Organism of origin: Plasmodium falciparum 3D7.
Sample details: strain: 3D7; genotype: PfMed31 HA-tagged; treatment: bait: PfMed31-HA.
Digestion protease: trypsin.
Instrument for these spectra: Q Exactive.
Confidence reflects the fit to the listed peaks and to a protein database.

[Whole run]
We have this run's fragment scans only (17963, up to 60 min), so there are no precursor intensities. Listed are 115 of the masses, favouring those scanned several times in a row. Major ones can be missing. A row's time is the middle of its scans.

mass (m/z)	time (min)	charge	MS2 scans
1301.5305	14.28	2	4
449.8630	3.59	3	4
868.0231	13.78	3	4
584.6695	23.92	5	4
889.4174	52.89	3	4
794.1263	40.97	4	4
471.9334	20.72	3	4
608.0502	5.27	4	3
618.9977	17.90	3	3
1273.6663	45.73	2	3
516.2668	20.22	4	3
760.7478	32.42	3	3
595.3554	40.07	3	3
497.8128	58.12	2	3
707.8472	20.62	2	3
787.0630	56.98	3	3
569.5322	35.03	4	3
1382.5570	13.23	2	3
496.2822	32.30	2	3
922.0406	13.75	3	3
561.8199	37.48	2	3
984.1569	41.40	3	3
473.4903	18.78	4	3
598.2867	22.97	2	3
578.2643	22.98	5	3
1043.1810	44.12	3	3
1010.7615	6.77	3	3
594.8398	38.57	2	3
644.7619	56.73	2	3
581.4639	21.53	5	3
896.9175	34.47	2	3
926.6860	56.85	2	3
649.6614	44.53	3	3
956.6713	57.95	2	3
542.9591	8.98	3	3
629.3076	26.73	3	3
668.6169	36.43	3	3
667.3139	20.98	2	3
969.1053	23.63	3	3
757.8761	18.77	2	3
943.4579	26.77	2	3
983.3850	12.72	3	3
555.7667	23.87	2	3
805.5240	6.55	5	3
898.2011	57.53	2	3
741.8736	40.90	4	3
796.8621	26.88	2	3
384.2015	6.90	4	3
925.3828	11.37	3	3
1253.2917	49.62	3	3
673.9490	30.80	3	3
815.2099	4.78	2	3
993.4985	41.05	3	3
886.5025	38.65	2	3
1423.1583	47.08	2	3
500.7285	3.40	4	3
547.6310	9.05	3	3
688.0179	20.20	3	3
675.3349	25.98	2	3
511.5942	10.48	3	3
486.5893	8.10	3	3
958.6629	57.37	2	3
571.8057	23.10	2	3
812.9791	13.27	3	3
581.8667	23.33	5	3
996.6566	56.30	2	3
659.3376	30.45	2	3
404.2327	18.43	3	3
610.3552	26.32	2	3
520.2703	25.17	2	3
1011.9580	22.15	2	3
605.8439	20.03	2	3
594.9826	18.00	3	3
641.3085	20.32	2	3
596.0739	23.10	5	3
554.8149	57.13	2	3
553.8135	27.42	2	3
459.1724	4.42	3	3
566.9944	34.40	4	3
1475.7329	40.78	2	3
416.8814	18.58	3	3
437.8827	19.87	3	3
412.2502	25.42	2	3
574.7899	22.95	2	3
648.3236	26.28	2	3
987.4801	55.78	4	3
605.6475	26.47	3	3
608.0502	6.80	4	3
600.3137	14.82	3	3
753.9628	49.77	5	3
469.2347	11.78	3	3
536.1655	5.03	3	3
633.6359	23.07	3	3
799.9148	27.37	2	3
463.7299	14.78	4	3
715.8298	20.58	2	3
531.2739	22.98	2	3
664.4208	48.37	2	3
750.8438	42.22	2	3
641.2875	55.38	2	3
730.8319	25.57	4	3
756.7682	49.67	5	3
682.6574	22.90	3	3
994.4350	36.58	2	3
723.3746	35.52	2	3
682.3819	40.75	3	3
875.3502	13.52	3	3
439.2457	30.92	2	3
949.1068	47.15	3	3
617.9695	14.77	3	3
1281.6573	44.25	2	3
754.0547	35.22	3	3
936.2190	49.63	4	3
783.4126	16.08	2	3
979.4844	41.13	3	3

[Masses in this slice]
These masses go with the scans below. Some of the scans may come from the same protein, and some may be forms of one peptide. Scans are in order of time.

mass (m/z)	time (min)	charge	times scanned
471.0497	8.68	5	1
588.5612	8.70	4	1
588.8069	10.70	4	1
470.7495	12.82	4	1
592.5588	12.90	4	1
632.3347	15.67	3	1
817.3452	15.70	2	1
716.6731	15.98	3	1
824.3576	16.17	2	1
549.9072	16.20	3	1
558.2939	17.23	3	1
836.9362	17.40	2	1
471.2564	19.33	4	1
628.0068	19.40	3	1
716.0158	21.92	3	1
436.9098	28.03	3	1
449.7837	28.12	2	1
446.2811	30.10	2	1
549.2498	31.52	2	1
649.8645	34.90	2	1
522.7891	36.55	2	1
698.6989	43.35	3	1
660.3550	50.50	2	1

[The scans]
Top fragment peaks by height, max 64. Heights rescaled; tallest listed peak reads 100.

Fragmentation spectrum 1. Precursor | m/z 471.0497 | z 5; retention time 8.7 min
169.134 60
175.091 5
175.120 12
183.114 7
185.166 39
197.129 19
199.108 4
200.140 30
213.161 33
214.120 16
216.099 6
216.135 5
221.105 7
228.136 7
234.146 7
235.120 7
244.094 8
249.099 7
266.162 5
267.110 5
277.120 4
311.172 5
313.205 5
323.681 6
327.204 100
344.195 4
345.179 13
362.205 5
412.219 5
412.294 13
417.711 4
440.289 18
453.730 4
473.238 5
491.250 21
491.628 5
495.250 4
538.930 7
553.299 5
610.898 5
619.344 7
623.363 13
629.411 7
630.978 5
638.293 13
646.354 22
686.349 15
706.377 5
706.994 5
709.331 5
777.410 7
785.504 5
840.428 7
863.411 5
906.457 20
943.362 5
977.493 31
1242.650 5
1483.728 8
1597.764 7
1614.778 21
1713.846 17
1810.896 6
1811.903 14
Explained peaks: y2+ +SK = 234.15 | y3+ +Q = 362.21 | y4+ +E = 491.25 | y5+ +K = 619.34 | y6+ +S = 706.38 | y7+ +A = 777.41 | y8+ +E = 906.46 | y8++ = 453.73 | y9+ +A = 977.49 | y10++ +K = 553.30 | y11+ +H = 1242.65 | y12++ +E = 686.35 | y14+ +NE = 1614.78 | y14+++ = 538.93 | y15+ +V = 1713.85 | y16+ +P = 1810.90 | b2+ +IV = 213.16 | b3+ +N = 327.20 | b4+ +I = 440.29 | y2-H2O+ = 216.14 | y3-H2O+ = 344.20 | y3-NH3+ = 345.18 | y4-H2O+ = 473.24 | y14-NH3+ = 1597.76 | a2+ = 185.17 | a4+ = 412.29 | int. PV-CO = 169.13 | int. PV = 197.13 | int. TP = 199.11 | int. KA = 200.14 | int. VN = 214.12 | int. QS = 216.10 | int. NI = 228.14 | int. NE = 244.09 | int. EH-H2O = 249.10 | int. HK = 266.16 | int. EH = 267.11 | int. PVN = 311.17 | int. TPVN = 412.22
Putative peptide: IVNITPVNEEHKAEASKEQSK [high]

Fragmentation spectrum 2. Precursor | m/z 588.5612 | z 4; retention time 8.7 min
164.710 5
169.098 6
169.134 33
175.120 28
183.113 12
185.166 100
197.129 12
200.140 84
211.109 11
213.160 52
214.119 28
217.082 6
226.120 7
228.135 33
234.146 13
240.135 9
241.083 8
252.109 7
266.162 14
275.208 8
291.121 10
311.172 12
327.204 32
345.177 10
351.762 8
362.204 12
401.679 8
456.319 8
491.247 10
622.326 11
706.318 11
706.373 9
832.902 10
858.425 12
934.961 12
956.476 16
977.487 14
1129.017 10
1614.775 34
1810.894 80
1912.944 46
The same neutral mass as scan 1, in a different charge state and at about the same time. Shared peaks include that scan's b3+, y2+, y3+, y4+, y6+, y9+, y14+ and y16+.
Explained peaks: y2+ +SK = 234.15 | y3+ +Q = 362.20 | y4+ +E = 491.25 | y6+ +SK = 706.37 | y9+ +AEA = 977.49 | y14+ = 1614.78 | y16+ +PV = 1810.89 | y17++ +T = 956.48 | b2+ +IV = 213.16 | b3+ +N = 327.20 | y3-NH3+ = 345.18 | a2+ = 185.17 | int. PV-CO = 169.13 | int. PV = 197.13 | int. KA = 200.14 | int. VN = 214.12 | int. NI = 228.14 | int. HK = 266.16 | int. PVN = 311.17 | int. PVNEEH = 706.32
Putative peptide: IVNITPVNEEHKAEASKEQSK [high]

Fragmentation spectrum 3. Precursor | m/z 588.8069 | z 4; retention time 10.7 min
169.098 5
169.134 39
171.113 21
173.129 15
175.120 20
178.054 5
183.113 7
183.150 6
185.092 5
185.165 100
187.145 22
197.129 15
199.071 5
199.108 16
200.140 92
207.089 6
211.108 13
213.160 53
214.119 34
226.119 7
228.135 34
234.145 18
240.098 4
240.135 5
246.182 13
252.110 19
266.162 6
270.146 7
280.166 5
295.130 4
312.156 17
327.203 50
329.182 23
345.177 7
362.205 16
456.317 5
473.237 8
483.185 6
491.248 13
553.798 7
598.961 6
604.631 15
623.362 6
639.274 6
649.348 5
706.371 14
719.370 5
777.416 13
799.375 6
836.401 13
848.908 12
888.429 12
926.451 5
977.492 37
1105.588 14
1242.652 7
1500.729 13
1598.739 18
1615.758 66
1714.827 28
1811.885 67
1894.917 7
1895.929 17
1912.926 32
Against scan 2, this peptide measures about 0.98 Da heavier. Recurring here: scan 2's b2+, b3+, y2+, y3+, y4+, y6+ and y9+. Moved by the same mass: that scan's y14+ to 1615.76, y16+ to 1811.89.
Explained peaks: y2+ +SK = 234.15 | y3+ +Q = 362.21 | y4+ +E = 491.25 | y6+ +SK = 706.37 | y7+ +A = 777.42 | y9+ +AE = 977.49 | y10+ +K = 1105.59 | y11+ +H = 1242.65 | y13+ +EE = 1500.73 | y14+ +N[+0.9840] = 1615.76 | y15+ +V = 1714.83 | y16+ +P = 1811.89 | y16+++ = 604.63 | y17+ +T = 1912.93 | b2+ +IV = 213.16 | b3+ +N = 327.20 | y3-NH3+ = 345.18 | y4-H2O+ = 473.24 | y14-NH3+ = 1598.74 | y14-H2O++ = 799.38 | y15-H2O++ = 848.91 | y17-H2O+ = 1894.92 | a2+ = 185.17 | int. PV-CO = 169.13 | int. TP-CO = 171.11 | int. PV = 197.13 | int. TP = 199.11 | int. KA = 200.14 | int. VN = 214.12 | int. NI = 228.14 | int. HK = 266.16 | int. PVN[+0.9840] = 312.16 | int. NIT = 329.18
Putative peptide: IVNITPVN[+0.9840]EEHKAEASKEQSK [fairly high]

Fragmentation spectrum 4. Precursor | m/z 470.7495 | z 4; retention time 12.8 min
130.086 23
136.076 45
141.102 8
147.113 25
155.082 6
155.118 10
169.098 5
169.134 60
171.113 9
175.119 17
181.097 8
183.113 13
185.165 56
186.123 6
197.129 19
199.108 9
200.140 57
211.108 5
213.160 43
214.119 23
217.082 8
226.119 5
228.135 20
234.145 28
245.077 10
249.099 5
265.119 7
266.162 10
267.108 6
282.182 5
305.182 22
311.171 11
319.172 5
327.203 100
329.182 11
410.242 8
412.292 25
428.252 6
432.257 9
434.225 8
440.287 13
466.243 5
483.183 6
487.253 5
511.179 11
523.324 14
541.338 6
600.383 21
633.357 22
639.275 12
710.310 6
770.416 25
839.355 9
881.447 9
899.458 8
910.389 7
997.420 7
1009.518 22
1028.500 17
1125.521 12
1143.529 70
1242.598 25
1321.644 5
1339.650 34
Compared with scan 3, the neutral mass is about 472.23 Da lighter. Recurring here: scan 3's b2+, b3+ and y2+. Moved by the same mass: scan 3's y7+ to 305.18 (y3+ here), y10+ to 633.36 (y6+ here), y11+ to 770.42 (y7+ here), y13+ to 1028.50 (y9+ here), y14+ to 1143.53 (y10+ here).
Explained peaks: y1+ +K = 147.11 | y2+ +S = 234.15 | y3+ +A = 305.18 | y4+ +E = 434.23 | y6+ +KA = 633.36 | y7+ +H = 770.42 | y8+ +E = 899.46 | y9+ +E = 1028.50 | y10+ +N[+0.9840] = 1143.53 | y11+ +V = 1242.60 | y12+ +P = 1339.65 | b2+ +IV = 213.16 | b3+ +N = 327.20 | b4+ +I = 440.29 | b5+ +T = 541.34 | y1-NH3+ = 130.09 | y5-H2O+ = 487.25 | y8-H2O+ = 881.45 | y10-H2O+ = 1125.52 | y12-H2O+ = 1321.64 | b5-H2O+ = 523.32 | a2+ = 185.17 | a4+ = 412.29 | precursor-H2O++++ = 466.24 | int. PV-CO = 169.13 | int. TP-CO = 171.11 | int. TP-H2O = 181.10 | int. VN-CO = 186.12 | int. PV = 197.13 | int. TP = 199.11 | int. KA = 200.14 | int. VN = 214.12 | int. N[+0.9840]E-CO = 217.08 | int. NI = 228.14 | int. N[+0.9840]E = 245.08 | int. EH-H2O = 249.10 | int. HK = 266.16 | int. EH = 267.11 | int. NIT-H2O = 311.17 | int. NIT = 329.18 | int. VNIT = 428.25 | int. N[+0.9840]EEH = 511.18
Putative peptide: IVNITPVN[+0.9840]EEHKAEASK [high]

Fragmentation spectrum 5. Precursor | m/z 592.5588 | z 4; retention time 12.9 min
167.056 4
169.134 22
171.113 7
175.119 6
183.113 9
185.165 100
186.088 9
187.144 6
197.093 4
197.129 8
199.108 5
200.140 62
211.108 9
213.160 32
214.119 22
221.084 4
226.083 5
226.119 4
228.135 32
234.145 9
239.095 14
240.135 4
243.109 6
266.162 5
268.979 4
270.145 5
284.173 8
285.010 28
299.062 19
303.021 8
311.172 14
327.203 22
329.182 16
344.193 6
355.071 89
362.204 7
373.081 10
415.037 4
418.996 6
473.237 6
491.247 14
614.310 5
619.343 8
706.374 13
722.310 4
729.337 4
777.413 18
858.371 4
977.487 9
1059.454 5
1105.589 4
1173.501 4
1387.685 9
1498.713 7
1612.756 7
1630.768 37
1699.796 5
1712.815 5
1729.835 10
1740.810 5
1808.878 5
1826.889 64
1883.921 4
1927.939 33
Compared with scan 2, this peptide measures about 15.99 Da heavier. Recurring here: scan 2's b2+, b3+, y2+, y3+, y4+, y6+ and y9+. Moved by the same mass: scan 2's y14+ to 1630.77, y16+ to 1826.89.
Explained peaks: y2+ +SK = 234.15 | y3+ +Q = 362.20 | y4+ +E = 491.25 | y5+ +K = 619.34 | y6+ +S = 706.37 | y7+ +A = 777.41 | y9+ +AE = 977.49 | y10+ +K = 1105.59 | y12+ +EH[+15.9949] = 1387.69 | y14+ +NE = 1630.77 | y15+ +V = 1729.84 | y16+ +P = 1826.89 | y17+ +T = 1927.94 | b2+ +IV = 213.16 | b3+ +N = 327.20 | y3-H2O+ = 344.19 | y4-H2O+ = 473.24 | y13-H2O+ = 1498.71 | y14-H2O+ = 1612.76 | y15-NH3+ = 1712.82 | y16-H2O+ = 1808.88 | a2+ = 185.17 | int. PV-CO = 169.13 | int. TP-CO = 171.11 | int. PV = 197.13 | int. TP = 199.11 | int. KA = 200.14 | int. VN = 214.12 | int. NI = 228.14 | int. PVN = 311.17 | int. NIT = 329.18 | int. PVNEEH[+15.9949] = 722.31
Putative peptide: IVNITPVNEEH[+15.9949]KAEASKEQSK [medium]

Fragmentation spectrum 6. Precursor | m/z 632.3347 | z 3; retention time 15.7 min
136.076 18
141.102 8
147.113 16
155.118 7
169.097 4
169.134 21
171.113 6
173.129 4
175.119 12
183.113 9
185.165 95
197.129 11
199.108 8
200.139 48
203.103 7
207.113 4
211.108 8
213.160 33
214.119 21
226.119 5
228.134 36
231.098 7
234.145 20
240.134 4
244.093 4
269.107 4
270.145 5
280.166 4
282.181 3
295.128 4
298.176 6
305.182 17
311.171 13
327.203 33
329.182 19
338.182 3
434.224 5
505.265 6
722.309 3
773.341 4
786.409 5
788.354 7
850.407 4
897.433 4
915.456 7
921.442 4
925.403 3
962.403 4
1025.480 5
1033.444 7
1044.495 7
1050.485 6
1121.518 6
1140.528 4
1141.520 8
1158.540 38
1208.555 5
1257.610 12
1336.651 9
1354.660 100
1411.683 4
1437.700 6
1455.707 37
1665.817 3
Compared with scan 4, this peptide measures about 15.01 Da heavier. Recurring here: that scan's b2+, b3+, y1+, y2+, y3+ and y4+. Shifted by that mass: that scan's y10+ to 1158.54, y11+ to 1257.61, y12+ to 1354.66.
Explained peaks: y1+ +K = 147.11 | y2+ +S = 234.15 | y3+ +A = 305.18 | y4+ +E = 434.22 | y5+ +A = 505.27 | y7+ +H[+15.9949]K = 786.41 | y8+ +E = 915.46 | y9+ +E = 1044.50 | y10+ +N = 1158.54 | y11+ +V = 1257.61 | y12+ +P = 1354.66 | y13+ +T = 1455.71 | b2+ +IV = 213.16 | b3+ +N = 327.20 | y10-H2O+ = 1140.53 | y10-NH3+ = 1141.52 | y12-H2O+ = 1336.65 | y13-H2O+ = 1437.70 | y15-NH3+ = 1665.82 | a2+ = 185.17 | int. PV-CO = 169.13 | int. TP-CO = 171.11 | int. PV = 197.13 | int. TP = 199.11 | int. KA = 200.14 | int. VN = 214.12 | int. NI = 228.13 | int. NE = 244.09 | int. TPV-H2O = 280.17 | int. TPV = 298.18 | int. PVN = 311.17 | int. NIT = 329.18 | int. PVNEEH[+15.9949] = 722.31
Putative peptide: IVNITPVNEEH[+15.9949]KAEASK [medium]

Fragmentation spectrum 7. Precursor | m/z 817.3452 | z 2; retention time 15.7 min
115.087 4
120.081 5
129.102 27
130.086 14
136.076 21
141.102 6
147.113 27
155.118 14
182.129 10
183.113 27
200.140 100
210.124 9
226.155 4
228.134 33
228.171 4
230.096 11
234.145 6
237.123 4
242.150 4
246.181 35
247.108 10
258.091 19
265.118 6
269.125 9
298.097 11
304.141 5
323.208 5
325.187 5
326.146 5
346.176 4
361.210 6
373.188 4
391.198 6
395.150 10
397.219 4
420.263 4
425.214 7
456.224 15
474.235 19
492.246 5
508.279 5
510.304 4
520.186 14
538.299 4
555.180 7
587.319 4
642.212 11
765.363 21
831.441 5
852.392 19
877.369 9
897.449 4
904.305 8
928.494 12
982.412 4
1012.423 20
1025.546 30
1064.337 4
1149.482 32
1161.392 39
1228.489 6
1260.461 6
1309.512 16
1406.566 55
Explained peaks: y1+ +K = 147.11 | y2+ +V = 246.18 | y3+ +D = 361.21 | y4+ +F = 508.28 | y6+ +PC[+57.0215] = 765.36 | y7+ +S = 852.39 | y8+ +C[+57.0215] = 1012.42 | y9+ +H = 1149.48 | y10+ +C[+57.0215] = 1309.51 | y11+ +P = 1406.57 | b2+ +NI = 228.13 | b3+ +P = 325.19 | y1-H2O+ = 129.10 | y1-NH3+ = 130.09 | y2-H2O+ = 228.17 | b2-H2O+ = 210.12 | a2+ = 200.14 | int. PC[+57.0215]-CO = 230.10 | int. PC[+57.0215] = 258.09 | int. C[+57.0215]H = 298.10 | int. PC[+57.0215]H = 395.15 | int. PC[+57.0215]FD = 520.19 | int. PC[+57.0215]HC[+57.0215] = 555.18 | int. PC[+57.0215]HC[+57.0215]S = 642.21 | Imm-F = 120.08
Putative peptide: NIPC[+57.0215]HC[+57.0215]SPC[+57.0215]FDVK [high]

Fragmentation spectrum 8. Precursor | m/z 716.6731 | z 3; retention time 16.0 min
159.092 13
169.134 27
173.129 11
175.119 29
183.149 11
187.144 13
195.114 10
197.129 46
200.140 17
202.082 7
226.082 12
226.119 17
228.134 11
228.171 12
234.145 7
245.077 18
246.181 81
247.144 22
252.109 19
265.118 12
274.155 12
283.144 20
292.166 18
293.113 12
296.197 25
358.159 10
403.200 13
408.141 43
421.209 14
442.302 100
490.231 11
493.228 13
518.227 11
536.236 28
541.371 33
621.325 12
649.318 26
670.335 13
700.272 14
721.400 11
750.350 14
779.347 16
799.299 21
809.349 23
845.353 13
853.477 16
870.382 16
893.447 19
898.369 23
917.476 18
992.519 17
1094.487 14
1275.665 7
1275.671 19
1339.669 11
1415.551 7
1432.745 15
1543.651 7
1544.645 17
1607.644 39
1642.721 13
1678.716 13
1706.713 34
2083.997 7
Explained peaks: y2+ +VK = 246.18 | y3++ +V = 173.13 | y4+ +P = 442.30 | y5+ +V = 541.37 | y8+ +NM[+15.9949]D = 917.48 | y12+ = 1339.67 | y12++ = 670.34 | y13++ +C[+57.0215] = 750.35 | b2+ +KY = 292.17 | b3+ +E = 421.21 | b4+ +D = 536.24 | b5+ +I = 649.32 | b6+ +C[+57.0215] = 809.35 | b9+ +PTS = 1094.49 | b13+ = 1607.64 | b14+ +V = 1706.71 | y2-H2O+ = 228.17 | y8-CH4SO+ = 853.48 | y12-CH4SO+ = 1275.67 | b2-H2O+ = 274.16 | b3-H2O+ = 403.20 | b4-H2O+ = 518.23 | b13-CH4SO+ = 1543.65 | b14-CH4SO+ = 1642.72 | b14-NH3++ = 845.35 | a5+ = 621.33 | a14+ = 1678.72 | int. VP-CO = 169.13 | int. VP = 197.13 | int. ED = 245.08 | int. HN = 252.11 | int. YE-CO = 265.12 | int. YE = 293.11 | int. VPV = 296.20 | int. EDI = 358.16 | int. YED = 408.14
Putative peptide: KYEDIC[+57.0215]PTSHNM[+15.9949]DVPVVK [high]

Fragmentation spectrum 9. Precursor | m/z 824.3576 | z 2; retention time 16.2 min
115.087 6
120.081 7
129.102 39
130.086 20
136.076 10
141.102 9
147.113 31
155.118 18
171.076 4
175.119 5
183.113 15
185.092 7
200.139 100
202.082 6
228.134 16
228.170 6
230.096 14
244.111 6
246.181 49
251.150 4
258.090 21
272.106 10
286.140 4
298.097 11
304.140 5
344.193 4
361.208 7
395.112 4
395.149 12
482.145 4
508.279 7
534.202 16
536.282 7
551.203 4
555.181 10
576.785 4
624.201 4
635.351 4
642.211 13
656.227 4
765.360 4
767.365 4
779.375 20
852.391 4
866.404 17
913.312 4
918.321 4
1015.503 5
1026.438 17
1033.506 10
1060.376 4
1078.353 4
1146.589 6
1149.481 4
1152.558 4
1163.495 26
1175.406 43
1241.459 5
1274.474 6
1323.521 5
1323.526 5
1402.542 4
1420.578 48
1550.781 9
Relative to scan 7, the neutral mass is about 14.02 Da heavier. Recurring here: scan 7's b2+, y1+, y2+, y3+ and y4+. Moved by the same mass: scan 7's y6+ to 779.38, y7+ to 866.40, y8+ to 1026.44, y9+ to 1163.50, y10+ to 1323.53.
Explained peaks: y1+ +K = 147.11 | y2+ +V = 246.18 | y3+ +D = 361.21 | y4+ +F = 508.28 | y6+ +PC[+71.0371] = 779.38 | y7+ +S = 866.40 | y8+ +C[+57.0215] = 1026.44 | y9+ +H = 1163.50 | y10+ +C[+57.0215] = 1323.53 | y11+ +P = 1420.58 | b2+ +NI = 228.13 | b11+ = 1402.54 | y1-H2O+ = 129.10 | y1-NH3+ = 130.09 | y2-H2O+ = 228.17 | a2+ = 200.14 | int. SP = 185.09 | int. PC[+57.0215]-CO = 230.10 | int. PC[+71.0371]-CO = 244.11 | int. PC[+57.0215] = 258.09 | int. PC[+71.0371] = 272.11 | int. C[+57.0215]H = 298.10 | int. PC[+57.0215]H = 395.15 | int. PC[+71.0371]FD = 534.20 | int. PC[+57.0215]HC[+57.0215] = 555.18 | int. PC[+57.0215]HC[+57.0215]S = 642.21 | Imm-F = 120.08
Putative peptide: NIPC[+57.0215]HC[+57.0215]SPC[+71.0371]FDVK [medium]

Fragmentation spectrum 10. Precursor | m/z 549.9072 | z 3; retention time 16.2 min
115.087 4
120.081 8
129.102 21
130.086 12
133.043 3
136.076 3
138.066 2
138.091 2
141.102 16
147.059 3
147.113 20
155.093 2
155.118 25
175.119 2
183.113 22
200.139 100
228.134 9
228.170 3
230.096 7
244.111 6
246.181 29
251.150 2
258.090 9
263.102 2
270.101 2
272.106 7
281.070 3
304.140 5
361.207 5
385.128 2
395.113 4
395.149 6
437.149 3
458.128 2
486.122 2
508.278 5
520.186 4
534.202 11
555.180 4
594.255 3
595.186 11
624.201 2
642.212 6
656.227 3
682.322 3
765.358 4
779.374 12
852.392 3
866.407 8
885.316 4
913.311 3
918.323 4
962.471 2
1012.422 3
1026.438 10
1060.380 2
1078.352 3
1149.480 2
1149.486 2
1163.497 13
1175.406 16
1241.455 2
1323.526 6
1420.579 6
Against scan 7, this peptide measures about 14.02 Da heavier. Recurring here: scan 7's b2+, y1+, y2+, y3+ and y4+. Shifted by that mass: that scan's y6+ to 779.37, y7+ to 866.41, y8+ to 1026.44, y9+ to 1163.50, y10+ to 1323.53.
Explained peaks: y1+ +K = 147.11 | y2+ +V = 246.18 | y3+ +D = 361.21 | y4+ +F = 508.28 | y5+ +C[+71.0371] = 682.32 | y6+ +P = 779.37 | y7+ +S = 866.41 | y8+ +C[+57.0215] = 1026.44 | y9+ +H = 1163.50 | y10+ +C[+57.0215] = 1323.53 | y11+ +P = 1420.58 | b2+ +NI = 228.13 | y1-H2O+ = 129.10 | y1-NH3+ = 130.09 | y2-H2O+ = 228.17 | a2+ = 200.14 | int. PC[+57.0215]-CO = 230.10 | int. PC[+71.0371]-CO = 244.11 | int. PC[+57.0215] = 258.09 | int. FD = 263.10 | int. PC[+71.0371] = 272.11 | int. HC[+57.0215]S = 385.13 | int. PC[+57.0215]H = 395.15 | int. C[+71.0371]FD = 437.15 | int. C[+57.0215]HC[+57.0215] = 458.13 | int. PC[+71.0371]FD = 534.20 | int. PC[+57.0215]HC[+57.0215] = 555.18 | int. PC[+57.0215]HC[+57.0215]S = 642.21 | Imm-F = 120.08 | Imm-C(cam) = 133.04
Putative peptide: NIPC[+57.0215]HC[+57.0215]SPC[+71.0371]FDVK [fairly high]

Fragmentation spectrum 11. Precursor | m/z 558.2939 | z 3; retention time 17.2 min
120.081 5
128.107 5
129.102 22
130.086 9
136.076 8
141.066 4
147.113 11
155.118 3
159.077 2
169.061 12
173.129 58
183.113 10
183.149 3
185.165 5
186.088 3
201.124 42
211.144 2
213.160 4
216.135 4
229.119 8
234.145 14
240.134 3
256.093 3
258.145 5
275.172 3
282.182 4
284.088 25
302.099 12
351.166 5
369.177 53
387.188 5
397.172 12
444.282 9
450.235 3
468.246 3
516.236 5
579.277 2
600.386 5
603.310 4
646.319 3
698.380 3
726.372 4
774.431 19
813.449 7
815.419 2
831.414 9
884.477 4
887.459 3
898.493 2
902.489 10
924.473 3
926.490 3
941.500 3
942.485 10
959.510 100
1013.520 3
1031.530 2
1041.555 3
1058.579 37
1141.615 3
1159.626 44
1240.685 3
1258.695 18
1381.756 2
Explained peaks: y1+ +K = 147.11 | y2+ +S = 234.15 | y4+ +PL = 444.28 | y5+ +R = 600.39 | y6+ +C[+71.0371] = 774.43 | y7+ +Q = 902.49 | y8+ +G = 959.51 | y9+ +V = 1058.58 | y10+ +T = 1159.63 | y11+ +V = 1258.70 | b3+ +EGD = 302.10 | y1-H2O+ = 129.10 | y1-NH3+ = 130.09 | y2-H2O+ = 216.14 | y7-H2O+ = 884.48 | y8-H2O+ = 941.50 | y8-NH3+ = 942.49 | y9-NH3+ = 1041.56 | y10-H2O+ = 1141.62 | y11-H2O+ = 1240.69 | b2-H2O+ = 169.06 | b3-H2O+ = 284.09 | b4-H2O+ = 397.17 | a2+ = 159.08 | int. VT-CO = 173.13 | int. VT-H2O = 183.11 | int. PL-CO = 183.15 | int. IV-CO = 185.17 | int. GQ = 186.09 | int. VT = 201.12 | int. PL = 211.14 | int. IV = 213.16 | int. DI = 229.12 | int. TVG-H2O = 240.13 | int. TVG = 258.15 | int. GQC[+71.0371]R = 516.24
Putative peptide: EGDIVTVGQC[+71.0371]RPLSK [fairly high]

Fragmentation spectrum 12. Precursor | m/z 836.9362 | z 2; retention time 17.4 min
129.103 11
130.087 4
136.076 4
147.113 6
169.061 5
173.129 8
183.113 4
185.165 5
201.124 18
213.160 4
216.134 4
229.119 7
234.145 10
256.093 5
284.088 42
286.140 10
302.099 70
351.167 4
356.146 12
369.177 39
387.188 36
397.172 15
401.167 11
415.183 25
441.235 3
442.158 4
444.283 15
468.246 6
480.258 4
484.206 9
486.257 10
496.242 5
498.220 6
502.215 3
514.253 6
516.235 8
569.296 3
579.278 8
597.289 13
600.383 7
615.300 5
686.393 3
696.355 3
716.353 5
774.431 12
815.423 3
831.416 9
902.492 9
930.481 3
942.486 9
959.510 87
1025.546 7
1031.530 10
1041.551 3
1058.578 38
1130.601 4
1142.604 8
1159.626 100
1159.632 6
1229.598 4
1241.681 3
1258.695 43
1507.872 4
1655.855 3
The same neutral mass as scan 11, in a different charge state and at about the same time. The peaks in common include that scan's y4+, y5+, y6+, y7+, y8+, y9+, y10+ and y11+.
Explained peaks: y1+ +K = 147.11 | y2+ +S = 234.15 | y4+ +PL = 444.28 | y5+ +R = 600.38 | y6+ +C[+71.0371] = 774.43 | y7+ +Q = 902.49 | y8+ +G = 959.51 | y8++ = 480.26 | y9+ +V = 1058.58 | y10+ +T = 1159.63 | y11+ +V = 1258.70 | y12++ +I = 686.39 | b3+ +EGD = 302.10 | b4+ +I = 415.18 | b5+ +V = 514.25 | b6+ +T = 615.30 | b11+ = 1229.60 | y1-H2O+ = 129.10 | y1-NH3+ = 130.09 | y2-H2O+ = 216.13 | y8-NH3+ = 942.49 | y9-NH3+ = 1041.55 | y10-NH3+ = 1142.60 | b2-H2O+ = 169.06 | b3-H2O+ = 284.09 | b4-H2O+ = 397.17 | b5-H2O+ = 496.24 | b6-H2O+ = 597.29 | b7-H2O+ = 696.36 | a4+ = 387.19 | a5+ = 486.26 | int. VT-CO = 173.13 | int. VT-H2O = 183.11 | int. IV-CO = 185.17 | int. VT = 201.12 | int. IV = 213.16 | int. DI = 229.12 | int. GDI = 286.14 | int. GQC[+71.0371]R = 516.24
Putative peptide: EGDIVTVGQC[+71.0371]RPLSK [fairly high]

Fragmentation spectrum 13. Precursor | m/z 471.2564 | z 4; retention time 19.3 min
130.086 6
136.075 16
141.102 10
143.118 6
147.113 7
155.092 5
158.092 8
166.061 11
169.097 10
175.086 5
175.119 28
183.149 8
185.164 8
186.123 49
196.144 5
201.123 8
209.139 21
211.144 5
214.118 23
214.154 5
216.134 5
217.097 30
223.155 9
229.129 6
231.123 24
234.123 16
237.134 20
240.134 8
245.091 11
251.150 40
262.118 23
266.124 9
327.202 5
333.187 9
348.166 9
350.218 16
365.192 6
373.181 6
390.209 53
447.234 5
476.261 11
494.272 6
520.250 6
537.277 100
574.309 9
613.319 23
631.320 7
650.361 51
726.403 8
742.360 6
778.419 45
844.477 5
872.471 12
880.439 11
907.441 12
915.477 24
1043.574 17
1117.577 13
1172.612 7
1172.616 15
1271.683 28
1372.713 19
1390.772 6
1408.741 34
Explained peaks: y1+ +R = 175.12 | y3+ +SA = 333.19 | y4+ +G = 390.21 | y5+ +F = 537.28 | y6+ +I = 650.36 | y7+ +Q = 778.42 | y8+ +H = 915.48 | y9+ +K = 1043.57 | y10+ +E = 1172.62 | y11+ +V = 1271.68 | y12+ +H = 1408.74 | b2+ +FN = 262.12 | y1-NH3+ = 158.09 | y2-NH3+ = 229.13 | y4-NH3+ = 373.18 | y5-NH3+ = 520.25 | b2-NH3+ = 245.09 | a2+ = 234.12 | int. NV-CO = 186.12 | int. HV-CO = 209.14 | int. NV = 214.12 | int. LH-CO = 223.16 | int. HV = 237.13 | int. LH = 251.15 | int. HQ = 266.12 | int. NVL = 327.20 | int. VLH = 350.22 | int. HVEK = 494.27
Putative peptide: FNVLHVEKHQIFGSAR [high]

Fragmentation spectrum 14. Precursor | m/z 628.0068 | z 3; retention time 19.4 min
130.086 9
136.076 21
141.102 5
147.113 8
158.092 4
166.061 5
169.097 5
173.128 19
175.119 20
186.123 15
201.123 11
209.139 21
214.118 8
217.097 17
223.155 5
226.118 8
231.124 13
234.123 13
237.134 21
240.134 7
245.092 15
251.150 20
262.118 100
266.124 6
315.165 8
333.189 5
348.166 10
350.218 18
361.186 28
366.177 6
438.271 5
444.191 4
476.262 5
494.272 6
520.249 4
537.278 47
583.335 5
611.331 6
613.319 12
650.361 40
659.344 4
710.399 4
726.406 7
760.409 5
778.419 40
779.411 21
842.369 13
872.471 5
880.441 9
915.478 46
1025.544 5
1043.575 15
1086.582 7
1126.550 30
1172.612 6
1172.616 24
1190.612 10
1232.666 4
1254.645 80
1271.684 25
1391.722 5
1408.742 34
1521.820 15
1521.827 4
The same neutral mass as scan 13, at another charge and at about the same time. Shared peaks include scan 13's y5+, y6+, y7+, y8+, y9+, y10+, y11+ and y12+.
Explained peaks: y1+ +R = 175.12 | y3+ +SA = 333.19 | y5+ +FG = 537.28 | y6+ +I = 650.36 | y7+ +Q = 778.42 | y8+ +H = 915.48 | y9+ +K = 1043.58 | y10+ +E = 1172.62 | y11+ +V = 1271.68 | y12+ +H = 1408.74 | y13+ +L = 1521.83 | b2+ +FN = 262.12 | b3+ +V = 361.19 | b5+ +LH = 611.33 | b6+ +V = 710.40 | y1-NH3+ = 158.09 | y5-NH3+ = 520.25 | y7-H2O+ = 760.41 | y12-NH3+ = 1391.72 | b2-NH3+ = 245.09 | b9-H2O+ = 1086.58 | a2+ = 234.12 | a5+ = 583.34 | int. NV-CO = 186.12 | int. HV-CO = 209.14 | int. NV = 214.12 | int. LH-CO = 223.16 | int. HV = 237.13 | int. LH = 251.15 | int. HQ = 266.12 | int. HVE-H2O = 348.17 | int. VLH = 350.22 | int. HVE = 366.18 | int. HVEK = 494.27
Putative peptide: FNVLHVEKHQIFGSAR [high]

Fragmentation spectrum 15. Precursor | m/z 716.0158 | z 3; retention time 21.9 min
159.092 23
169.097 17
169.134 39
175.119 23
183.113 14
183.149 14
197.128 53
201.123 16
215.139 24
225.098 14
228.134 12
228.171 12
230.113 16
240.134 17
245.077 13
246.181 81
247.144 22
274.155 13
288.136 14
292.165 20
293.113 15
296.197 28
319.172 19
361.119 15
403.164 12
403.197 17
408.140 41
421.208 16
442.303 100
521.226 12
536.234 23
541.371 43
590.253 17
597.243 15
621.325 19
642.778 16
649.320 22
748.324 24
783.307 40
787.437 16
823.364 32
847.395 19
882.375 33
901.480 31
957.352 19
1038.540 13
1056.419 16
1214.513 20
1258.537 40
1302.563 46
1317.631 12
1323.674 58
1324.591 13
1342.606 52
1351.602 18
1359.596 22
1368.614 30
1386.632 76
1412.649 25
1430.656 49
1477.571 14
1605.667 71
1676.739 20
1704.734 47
Relative to scan 8, this peptide measures about 1.97 Da lighter. Shared peaks include scan 8's b2+, b3+, b4+, b5+, y2+, y4+ and y5+. Moved by the same mass: that scan's b13+ to 1605.67, b14+ to 1704.73.
Explained peaks: y2+ +VK = 246.18 | y4+ +PV = 442.30 | y5+ +V = 541.37 | y7+ +MD = 787.44 | y8+ +N = 901.48 | y9+ +H = 1038.54 | y12+ +PTS = 1323.67 | b2+ +KY = 292.17 | b3+ +E = 421.21 | b4+ +D = 536.23 | b5+ +I = 649.32 | b6+ +C[+71.0371] = 823.36 | b11+ = 1359.60 | b13+ +MD = 1605.67 | b14+ +V = 1704.73 | y2-H2O+ = 228.17 | b2-H2O+ = 274.16 | b3-H2O+ = 403.20 | a5+ = 621.33 | a14+ = 1676.74 | int. VPV = 296.20 | int. NMD = 361.12 | int. DIC[+71.0371] = 403.16 | int. YED = 408.14 | int. YEDI = 521.23
Putative peptide: KYEDIC[+71.0371]PTSHNMDVPVVK [fairly high]

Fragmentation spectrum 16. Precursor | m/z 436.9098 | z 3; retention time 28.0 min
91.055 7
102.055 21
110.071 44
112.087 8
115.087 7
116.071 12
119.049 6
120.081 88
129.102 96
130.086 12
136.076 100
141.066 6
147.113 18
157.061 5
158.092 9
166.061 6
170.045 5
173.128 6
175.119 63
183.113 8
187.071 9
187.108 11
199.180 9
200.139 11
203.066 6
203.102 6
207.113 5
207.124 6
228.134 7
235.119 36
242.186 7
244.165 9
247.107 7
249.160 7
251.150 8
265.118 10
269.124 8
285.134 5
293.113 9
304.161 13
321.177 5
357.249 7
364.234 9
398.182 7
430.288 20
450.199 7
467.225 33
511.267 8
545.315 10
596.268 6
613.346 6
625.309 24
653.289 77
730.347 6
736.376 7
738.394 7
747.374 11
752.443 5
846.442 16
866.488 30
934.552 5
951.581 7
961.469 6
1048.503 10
Explained peaks: no assignments
Putative peptide: not identified

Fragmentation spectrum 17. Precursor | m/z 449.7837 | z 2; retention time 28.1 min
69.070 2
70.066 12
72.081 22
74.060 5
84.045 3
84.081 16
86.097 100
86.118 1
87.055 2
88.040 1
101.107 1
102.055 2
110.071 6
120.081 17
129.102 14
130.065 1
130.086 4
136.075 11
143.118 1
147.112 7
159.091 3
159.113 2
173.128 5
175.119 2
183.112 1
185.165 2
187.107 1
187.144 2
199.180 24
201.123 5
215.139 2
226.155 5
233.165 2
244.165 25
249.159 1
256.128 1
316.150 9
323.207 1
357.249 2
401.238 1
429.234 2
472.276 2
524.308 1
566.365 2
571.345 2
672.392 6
Explained peaks: y1+ +K = 147.11 | y2+ +P = 244.17 | y3+ +I = 357.25 | y4+ +D = 472.28 | y5+ +V = 571.35 | y6+ +T = 672.39 | y1-H2O+ = 129.10 | y1-NH3+ = 130.09 | y2-H2O+ = 226.16 | b5-H2O+ = 524.31 | a2+ = 199.18 | int. TV-CO = 173.13 | int. TV-H2O = 183.11 | int. LT-CO = 187.14 | int. TV = 201.12 | int. LT = 215.14 | int. TVD = 316.15 | int. LTVD = 429.23 | Imm-P = 70.07 | Imm-V = 72.08 | Imm-T = 74.06 | Imm-K-NH3 = 84.08 | Imm-L/I = 86.10 | Imm-D = 88.04 | Imm-K = 101.11
Putative peptide: LLTVDIPK [high]

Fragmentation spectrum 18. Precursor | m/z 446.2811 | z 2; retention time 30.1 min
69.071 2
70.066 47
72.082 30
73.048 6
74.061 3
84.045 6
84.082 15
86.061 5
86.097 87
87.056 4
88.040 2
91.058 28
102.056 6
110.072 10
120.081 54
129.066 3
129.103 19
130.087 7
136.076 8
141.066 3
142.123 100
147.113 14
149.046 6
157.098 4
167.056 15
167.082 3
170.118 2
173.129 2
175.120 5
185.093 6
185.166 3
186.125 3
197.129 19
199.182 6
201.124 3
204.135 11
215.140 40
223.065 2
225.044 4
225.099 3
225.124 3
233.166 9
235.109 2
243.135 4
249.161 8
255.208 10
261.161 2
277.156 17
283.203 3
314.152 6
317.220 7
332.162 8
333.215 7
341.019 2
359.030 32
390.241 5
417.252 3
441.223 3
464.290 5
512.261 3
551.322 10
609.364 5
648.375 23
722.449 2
Explained peaks: y1+ +K = 147.11 | y1-H2O+ = 129.10 | y1-NH3+ = 130.09 | a2+ = 199.18 | Imm-E-H2O = 84.05 | Imm-K-NH3 = 84.08 | Imm-L/I = 86.10 | Imm-E = 102.06 | Imm-Y = 136.08
Putative peptide: ILEIYIK [very low] or IIEIYLK [very low] or ILEIYLK [very low] or LLELYIK [very low]
The I/L forms fit the peaks equally well.

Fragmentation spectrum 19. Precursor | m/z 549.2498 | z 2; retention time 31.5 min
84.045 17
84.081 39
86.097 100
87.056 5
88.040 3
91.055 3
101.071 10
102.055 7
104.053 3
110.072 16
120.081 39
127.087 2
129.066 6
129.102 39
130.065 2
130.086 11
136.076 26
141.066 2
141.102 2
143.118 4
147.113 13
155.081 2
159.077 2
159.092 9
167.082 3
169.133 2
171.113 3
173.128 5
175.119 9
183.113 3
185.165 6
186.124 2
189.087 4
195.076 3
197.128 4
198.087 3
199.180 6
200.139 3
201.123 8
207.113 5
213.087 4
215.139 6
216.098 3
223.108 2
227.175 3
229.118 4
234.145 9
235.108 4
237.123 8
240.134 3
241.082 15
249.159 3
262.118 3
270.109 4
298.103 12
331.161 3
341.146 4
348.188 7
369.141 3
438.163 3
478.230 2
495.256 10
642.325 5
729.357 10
Explained peaks: y1+ +K = 147.11 | y2+ +S = 234.15 | y3+ +N = 348.19 | y4+ +F = 495.26 | y5+ +F = 642.33 | y6+ +S = 729.36 | b2+ +[-17.0265]-QE = 241.08 | b3+ +G = 298.10 | b4+ +A = 369.14 | y1-H2O+ = 129.10 | y1-NH3+ = 130.09 | y3-NH3+ = 331.16 | y4-NH3+ = 478.23 | b5-H2O+ = 438.16 | a1+ = 84.05 | a2+ = 213.09 | a3+ = 270.11 | a4+ = 341.15 | int. GAS-H2O = 198.09 | int. GAS = 216.10 | Imm-K-NH3 = 84.08 | Imm-N = 87.06 | Imm-Q = 101.07 | Imm-E = 102.06 | Imm-F = 120.08
Putative peptide: [-17.0265]-QEGASFFNSK [high]

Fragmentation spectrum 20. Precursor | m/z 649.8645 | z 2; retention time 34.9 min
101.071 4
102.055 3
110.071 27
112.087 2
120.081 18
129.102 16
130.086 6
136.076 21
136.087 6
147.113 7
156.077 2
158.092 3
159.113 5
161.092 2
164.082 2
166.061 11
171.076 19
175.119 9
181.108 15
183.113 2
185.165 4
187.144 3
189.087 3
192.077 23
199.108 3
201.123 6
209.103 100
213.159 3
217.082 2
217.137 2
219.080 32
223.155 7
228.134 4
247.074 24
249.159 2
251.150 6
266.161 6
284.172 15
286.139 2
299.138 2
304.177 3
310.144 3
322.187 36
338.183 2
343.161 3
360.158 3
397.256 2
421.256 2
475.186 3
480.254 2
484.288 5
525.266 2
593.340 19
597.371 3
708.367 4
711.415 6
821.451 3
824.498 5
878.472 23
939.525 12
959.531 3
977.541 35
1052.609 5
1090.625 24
Explained peaks: y1+ +R = 175.12 | y4+ +FTG = 480.25 | y5+ +I = 593.34 | y6+ +D = 708.37 | y7+ +I = 821.45 | y8+ +G = 878.47 | y9+ +V = 977.54 | y10+ +I = 1090.63 | b2+ +AH = 209.10 | b3+ +I = 322.19 | b4+ +V = 421.26 | y1-NH3+ = 158.09 | y9-H2O+ = 959.53 | b3-H2O+ = 304.18 | a2+ = 181.11 | int. IV-CO = 185.17 | int. IV = 213.16 | int. HI-CO = 223.16 | int. HI = 251.15 | int. GID = 286.14 | Imm-H = 110.07 | Imm-R-NH3 = 112.09 | Imm-F = 120.08
Putative peptide: AHIVGIDIFTGR [high]
Looks chimeric with: DMIDINLSIHK (2+), giving y1+ = 147.11 | b2+ = 247.07 | y2+ = 284.17 | b3+ = 360.16 | y3+ = 397.26 | b4+ = 475.19 | y4+ = 484.29 | y5+ = 597.37 | y6+ = 711.42 | y7+ = 824.50 | y8+ = 939.53 | y9+ = 1052.61

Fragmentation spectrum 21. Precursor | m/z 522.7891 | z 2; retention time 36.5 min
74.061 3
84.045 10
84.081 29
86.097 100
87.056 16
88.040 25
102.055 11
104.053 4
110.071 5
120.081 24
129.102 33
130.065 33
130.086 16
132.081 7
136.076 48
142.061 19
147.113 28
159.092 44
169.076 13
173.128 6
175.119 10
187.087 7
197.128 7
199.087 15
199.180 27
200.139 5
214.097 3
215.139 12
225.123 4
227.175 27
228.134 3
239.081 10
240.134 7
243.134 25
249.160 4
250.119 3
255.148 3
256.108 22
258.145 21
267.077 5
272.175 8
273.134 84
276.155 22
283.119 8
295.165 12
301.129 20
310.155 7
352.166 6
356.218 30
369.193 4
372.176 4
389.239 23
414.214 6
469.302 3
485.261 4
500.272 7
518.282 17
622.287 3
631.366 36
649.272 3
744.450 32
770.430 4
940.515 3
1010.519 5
Explained peaks: y1+ +K = 147.11 | y2+ +E = 276.16 | y3+ +I = 389.24 | y4+ +E = 518.28 | y5+ +I = 631.37 | y6+ +I = 744.45 | b2+ +NW = 301.13 | b3+ +I = 414.21 | y1-H2O+ = 129.10 | y1-NH3+ = 130.09 | y2-H2O+ = 258.15 | y4-H2O+ = 500.27 | b2-H2O+ = 283.12 | a1+ = 87.06 | a2+ = 273.13 | int. II-CO = 199.18 | int. IE-CO = 215.14 | int. IE-H2O = 225.12 | int. II = 227.18 | int. IE = 243.13 | int. IIE = 356.22 | int. EIE = 372.18 | int. IIEI = 469.30 | int. IEIE = 485.26 | Imm-E-H2O = 84.05 | Imm-K-NH3 = 84.08 | Imm-L/I = 86.10 | Imm-E = 102.06 | Imm-W = 159.09
Putative peptide: NWIIEIEK [high]

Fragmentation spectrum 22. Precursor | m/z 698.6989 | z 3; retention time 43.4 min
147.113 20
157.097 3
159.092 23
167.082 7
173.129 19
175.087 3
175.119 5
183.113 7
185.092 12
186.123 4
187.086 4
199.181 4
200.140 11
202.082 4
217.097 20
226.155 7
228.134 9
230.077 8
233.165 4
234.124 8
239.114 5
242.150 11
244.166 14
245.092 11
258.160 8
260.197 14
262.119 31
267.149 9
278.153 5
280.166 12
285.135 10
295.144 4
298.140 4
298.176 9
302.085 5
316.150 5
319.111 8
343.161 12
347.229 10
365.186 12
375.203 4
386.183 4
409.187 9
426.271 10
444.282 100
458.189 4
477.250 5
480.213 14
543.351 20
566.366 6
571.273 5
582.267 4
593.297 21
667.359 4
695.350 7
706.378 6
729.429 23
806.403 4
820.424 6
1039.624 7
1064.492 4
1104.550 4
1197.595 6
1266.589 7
Explained peaks: y1+ +K = 147.11 | y2+ +I = 260.20 | y3+ +S = 347.23 | y4+ +P = 444.28 | y5+ +V = 543.35 | y6+ +W = 729.43 | b2+ +FN = 262.12 | b3+ +F = 409.19 | b6+ +LFH = 806.40 | b11+ = 1266.59 | y4-H2O+ = 426.27 | b2-NH3+ = 245.09 | a2+ = 234.12 | int. PS-CO = 157.10 | int. PS-H2O = 167.08 | int. PS = 185.09 | int. SN = 202.08 | int. HT = 239.11 | int. PSI-H2O = 280.17 | int. FH = 285.14 | int. PSI = 298.18 | int. NFL = 375.20 | int. FHT = 386.18 | Imm-W = 159.09
Putative peptide: FNFLFHTASSNVWVPSIK [high]

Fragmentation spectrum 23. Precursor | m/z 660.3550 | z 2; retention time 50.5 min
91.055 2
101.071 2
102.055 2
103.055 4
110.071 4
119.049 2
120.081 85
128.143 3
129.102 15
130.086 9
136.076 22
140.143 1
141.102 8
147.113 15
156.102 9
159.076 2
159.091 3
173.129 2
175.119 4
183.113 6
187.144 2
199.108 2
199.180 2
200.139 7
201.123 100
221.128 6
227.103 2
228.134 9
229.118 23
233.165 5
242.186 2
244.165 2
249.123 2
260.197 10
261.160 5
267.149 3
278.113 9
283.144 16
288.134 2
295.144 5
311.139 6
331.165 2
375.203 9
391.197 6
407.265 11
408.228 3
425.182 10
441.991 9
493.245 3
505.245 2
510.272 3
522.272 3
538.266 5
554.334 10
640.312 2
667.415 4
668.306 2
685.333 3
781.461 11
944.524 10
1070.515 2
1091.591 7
Explained peaks: y1+ +K = 147.11 | y2+ +L = 260.20 | y3+ +F = 407.27 | y4+ +F = 554.33 | y5+ +I = 667.42 | y6+ +N = 781.46 | y7+ +Y = 944.52 | y8+ +F = 1091.59 | b2+ +DI = 229.12 | y1-H2O+ = 129.10 | y1-NH3+ = 130.09 | y2-H2O+ = 242.19 | a2+ = 201.12 | int. NI-CO = 200.14 | int. NI = 228.13 | int. IF-CO = 233.17 | int. IF = 261.16 | int. FF-CO = 267.15 | int. YN = 278.11 | int. FY-CO = 283.14 | int. FF = 295.14 | int. FY = 311.14 | int. NIF = 375.20 | int. YNI = 391.20 | int. IFF = 408.23 | int. FYN = 425.18 | int. NIFF = 522.27 | int. IFYN = 538.27 | Imm-F = 120.08 | Imm-Y = 136.08
Putative peptide: DIFYNIFFLK [high]

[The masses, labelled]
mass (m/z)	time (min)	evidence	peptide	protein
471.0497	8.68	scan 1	IVNITPVNEEHKAEASKEQSK	Membrane associated histidine-rich protein 2 (Q8IDG8)
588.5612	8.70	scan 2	IVNITPVNEEHKAEASKEQSK	Membrane associated histidine-rich protein 2 (Q8IDG8)
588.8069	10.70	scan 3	IVNITPVN[+0.9840]EEHKAEASKEQSK	Membrane associated histidine-rich protein 2 (Q8IDG8)
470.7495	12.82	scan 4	IVNITPVN[+0.9840]EEHKAEASK	Membrane associated histidine-rich protein 2 (Q8IDG8)
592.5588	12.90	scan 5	IVNITPVNEEH[+15.9949]KAEASKEQSK (uncertain)	Membrane associated histidine-rich protein 2 (Q8IDG8), if the peptide is right
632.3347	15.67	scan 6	IVNITPVNEEH[+15.9949]KAEASK (uncertain)	Membrane associated histidine-rich protein 2 (Q8IDG8), if the peptide is right
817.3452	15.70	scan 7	NIPC[+57.0215]HC[+57.0215]SPC[+57.0215]FDVK	40S ribosomal protein S11, putative (O77381)
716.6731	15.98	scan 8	KYEDIC[+57.0215]PTSHNM[+15.9949]DVPVVK	Eukaryotic translation initiation factor 5A (Q8I603)
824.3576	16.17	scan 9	NIPC[+57.0215]HC[+57.0215]SPC[+71.0371]FDVK (uncertain)	40S ribosomal protein S11, putative (O77381), if the peptide is right
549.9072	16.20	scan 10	NIPC[+57.0215]HC[+57.0215]SPC[+71.0371]FDVK	40S ribosomal protein S11, putative (O77381)
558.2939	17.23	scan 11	EGDIVTVGQC[+71.0371]RPLSK	40S ribosomal protein S11, putative (O77381)
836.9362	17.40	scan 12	EGDIVTVGQC[+71.0371]RPLSK	40S ribosomal protein S11, putative (O77381)
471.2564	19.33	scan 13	FNVLHVEKHQIFGSAR	40S ribosomal protein S11, putative (O77381)
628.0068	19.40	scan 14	FNVLHVEKHQIFGSAR	40S ribosomal protein S11, putative (O77381)
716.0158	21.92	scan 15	KYEDIC[+71.0371]PTSHNMDVPVVK	Eukaryotic translation initiation factor 5A (Q8I603)
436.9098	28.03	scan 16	unassigned	-
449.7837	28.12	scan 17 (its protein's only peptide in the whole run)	LLTVDIPK	Phosphatidylinositol transfer protein, putative (Q8IDI9) (rests on one peptide)
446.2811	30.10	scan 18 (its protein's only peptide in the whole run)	ILEIYIK (only a guess)	MORN repeat protein, putative (Q8I3W1), if the peptide is right (rests on one peptide)
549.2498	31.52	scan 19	[-17.0265]-QEGASFFNSK	40S ribosomal protein S11, putative (O77381)
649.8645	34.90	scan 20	AHIVGIDIFTGR	Eukaryotic translation initiation factor 5A (Q8I603)
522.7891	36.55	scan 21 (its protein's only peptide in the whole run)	NWIIEIEK	Ras-related protein Rab-1B (A0A5K1K8H7) (rests on one peptide)
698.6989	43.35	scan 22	FNFLFHTASSNVWVPSIK	PMIII
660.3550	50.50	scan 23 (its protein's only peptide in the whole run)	DIFYNIFFLK	Helicase-associated domain-containing protein (Q8IK86) (rests on one peptide)

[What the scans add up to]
- Scans 1, 2, 3 and 4: 2 peptides of Membrane associated histidine-rich protein 2 (PF3D7_1353200, Q8IDG8). These scans cover residues 104-124 of its 137 residues. Scans 5 and 6 may belong here too.
- Scans 7, 10, 11, 12, 13, 14 and 19: 4 peptides of 40S ribosomal protein S11, putative (PF3D7_0317600, O77381). These scans cover residues 16-25, 109-136 and 140-155 of its 161 residues. Scan 9 may belong here too.
- Scans 8, 15 and 20: 2 peptides of Eukaryotic translation initiation factor 5A (PF3D7_1204300, Q8I603). These scans cover residues 56-85 of its 161 residues.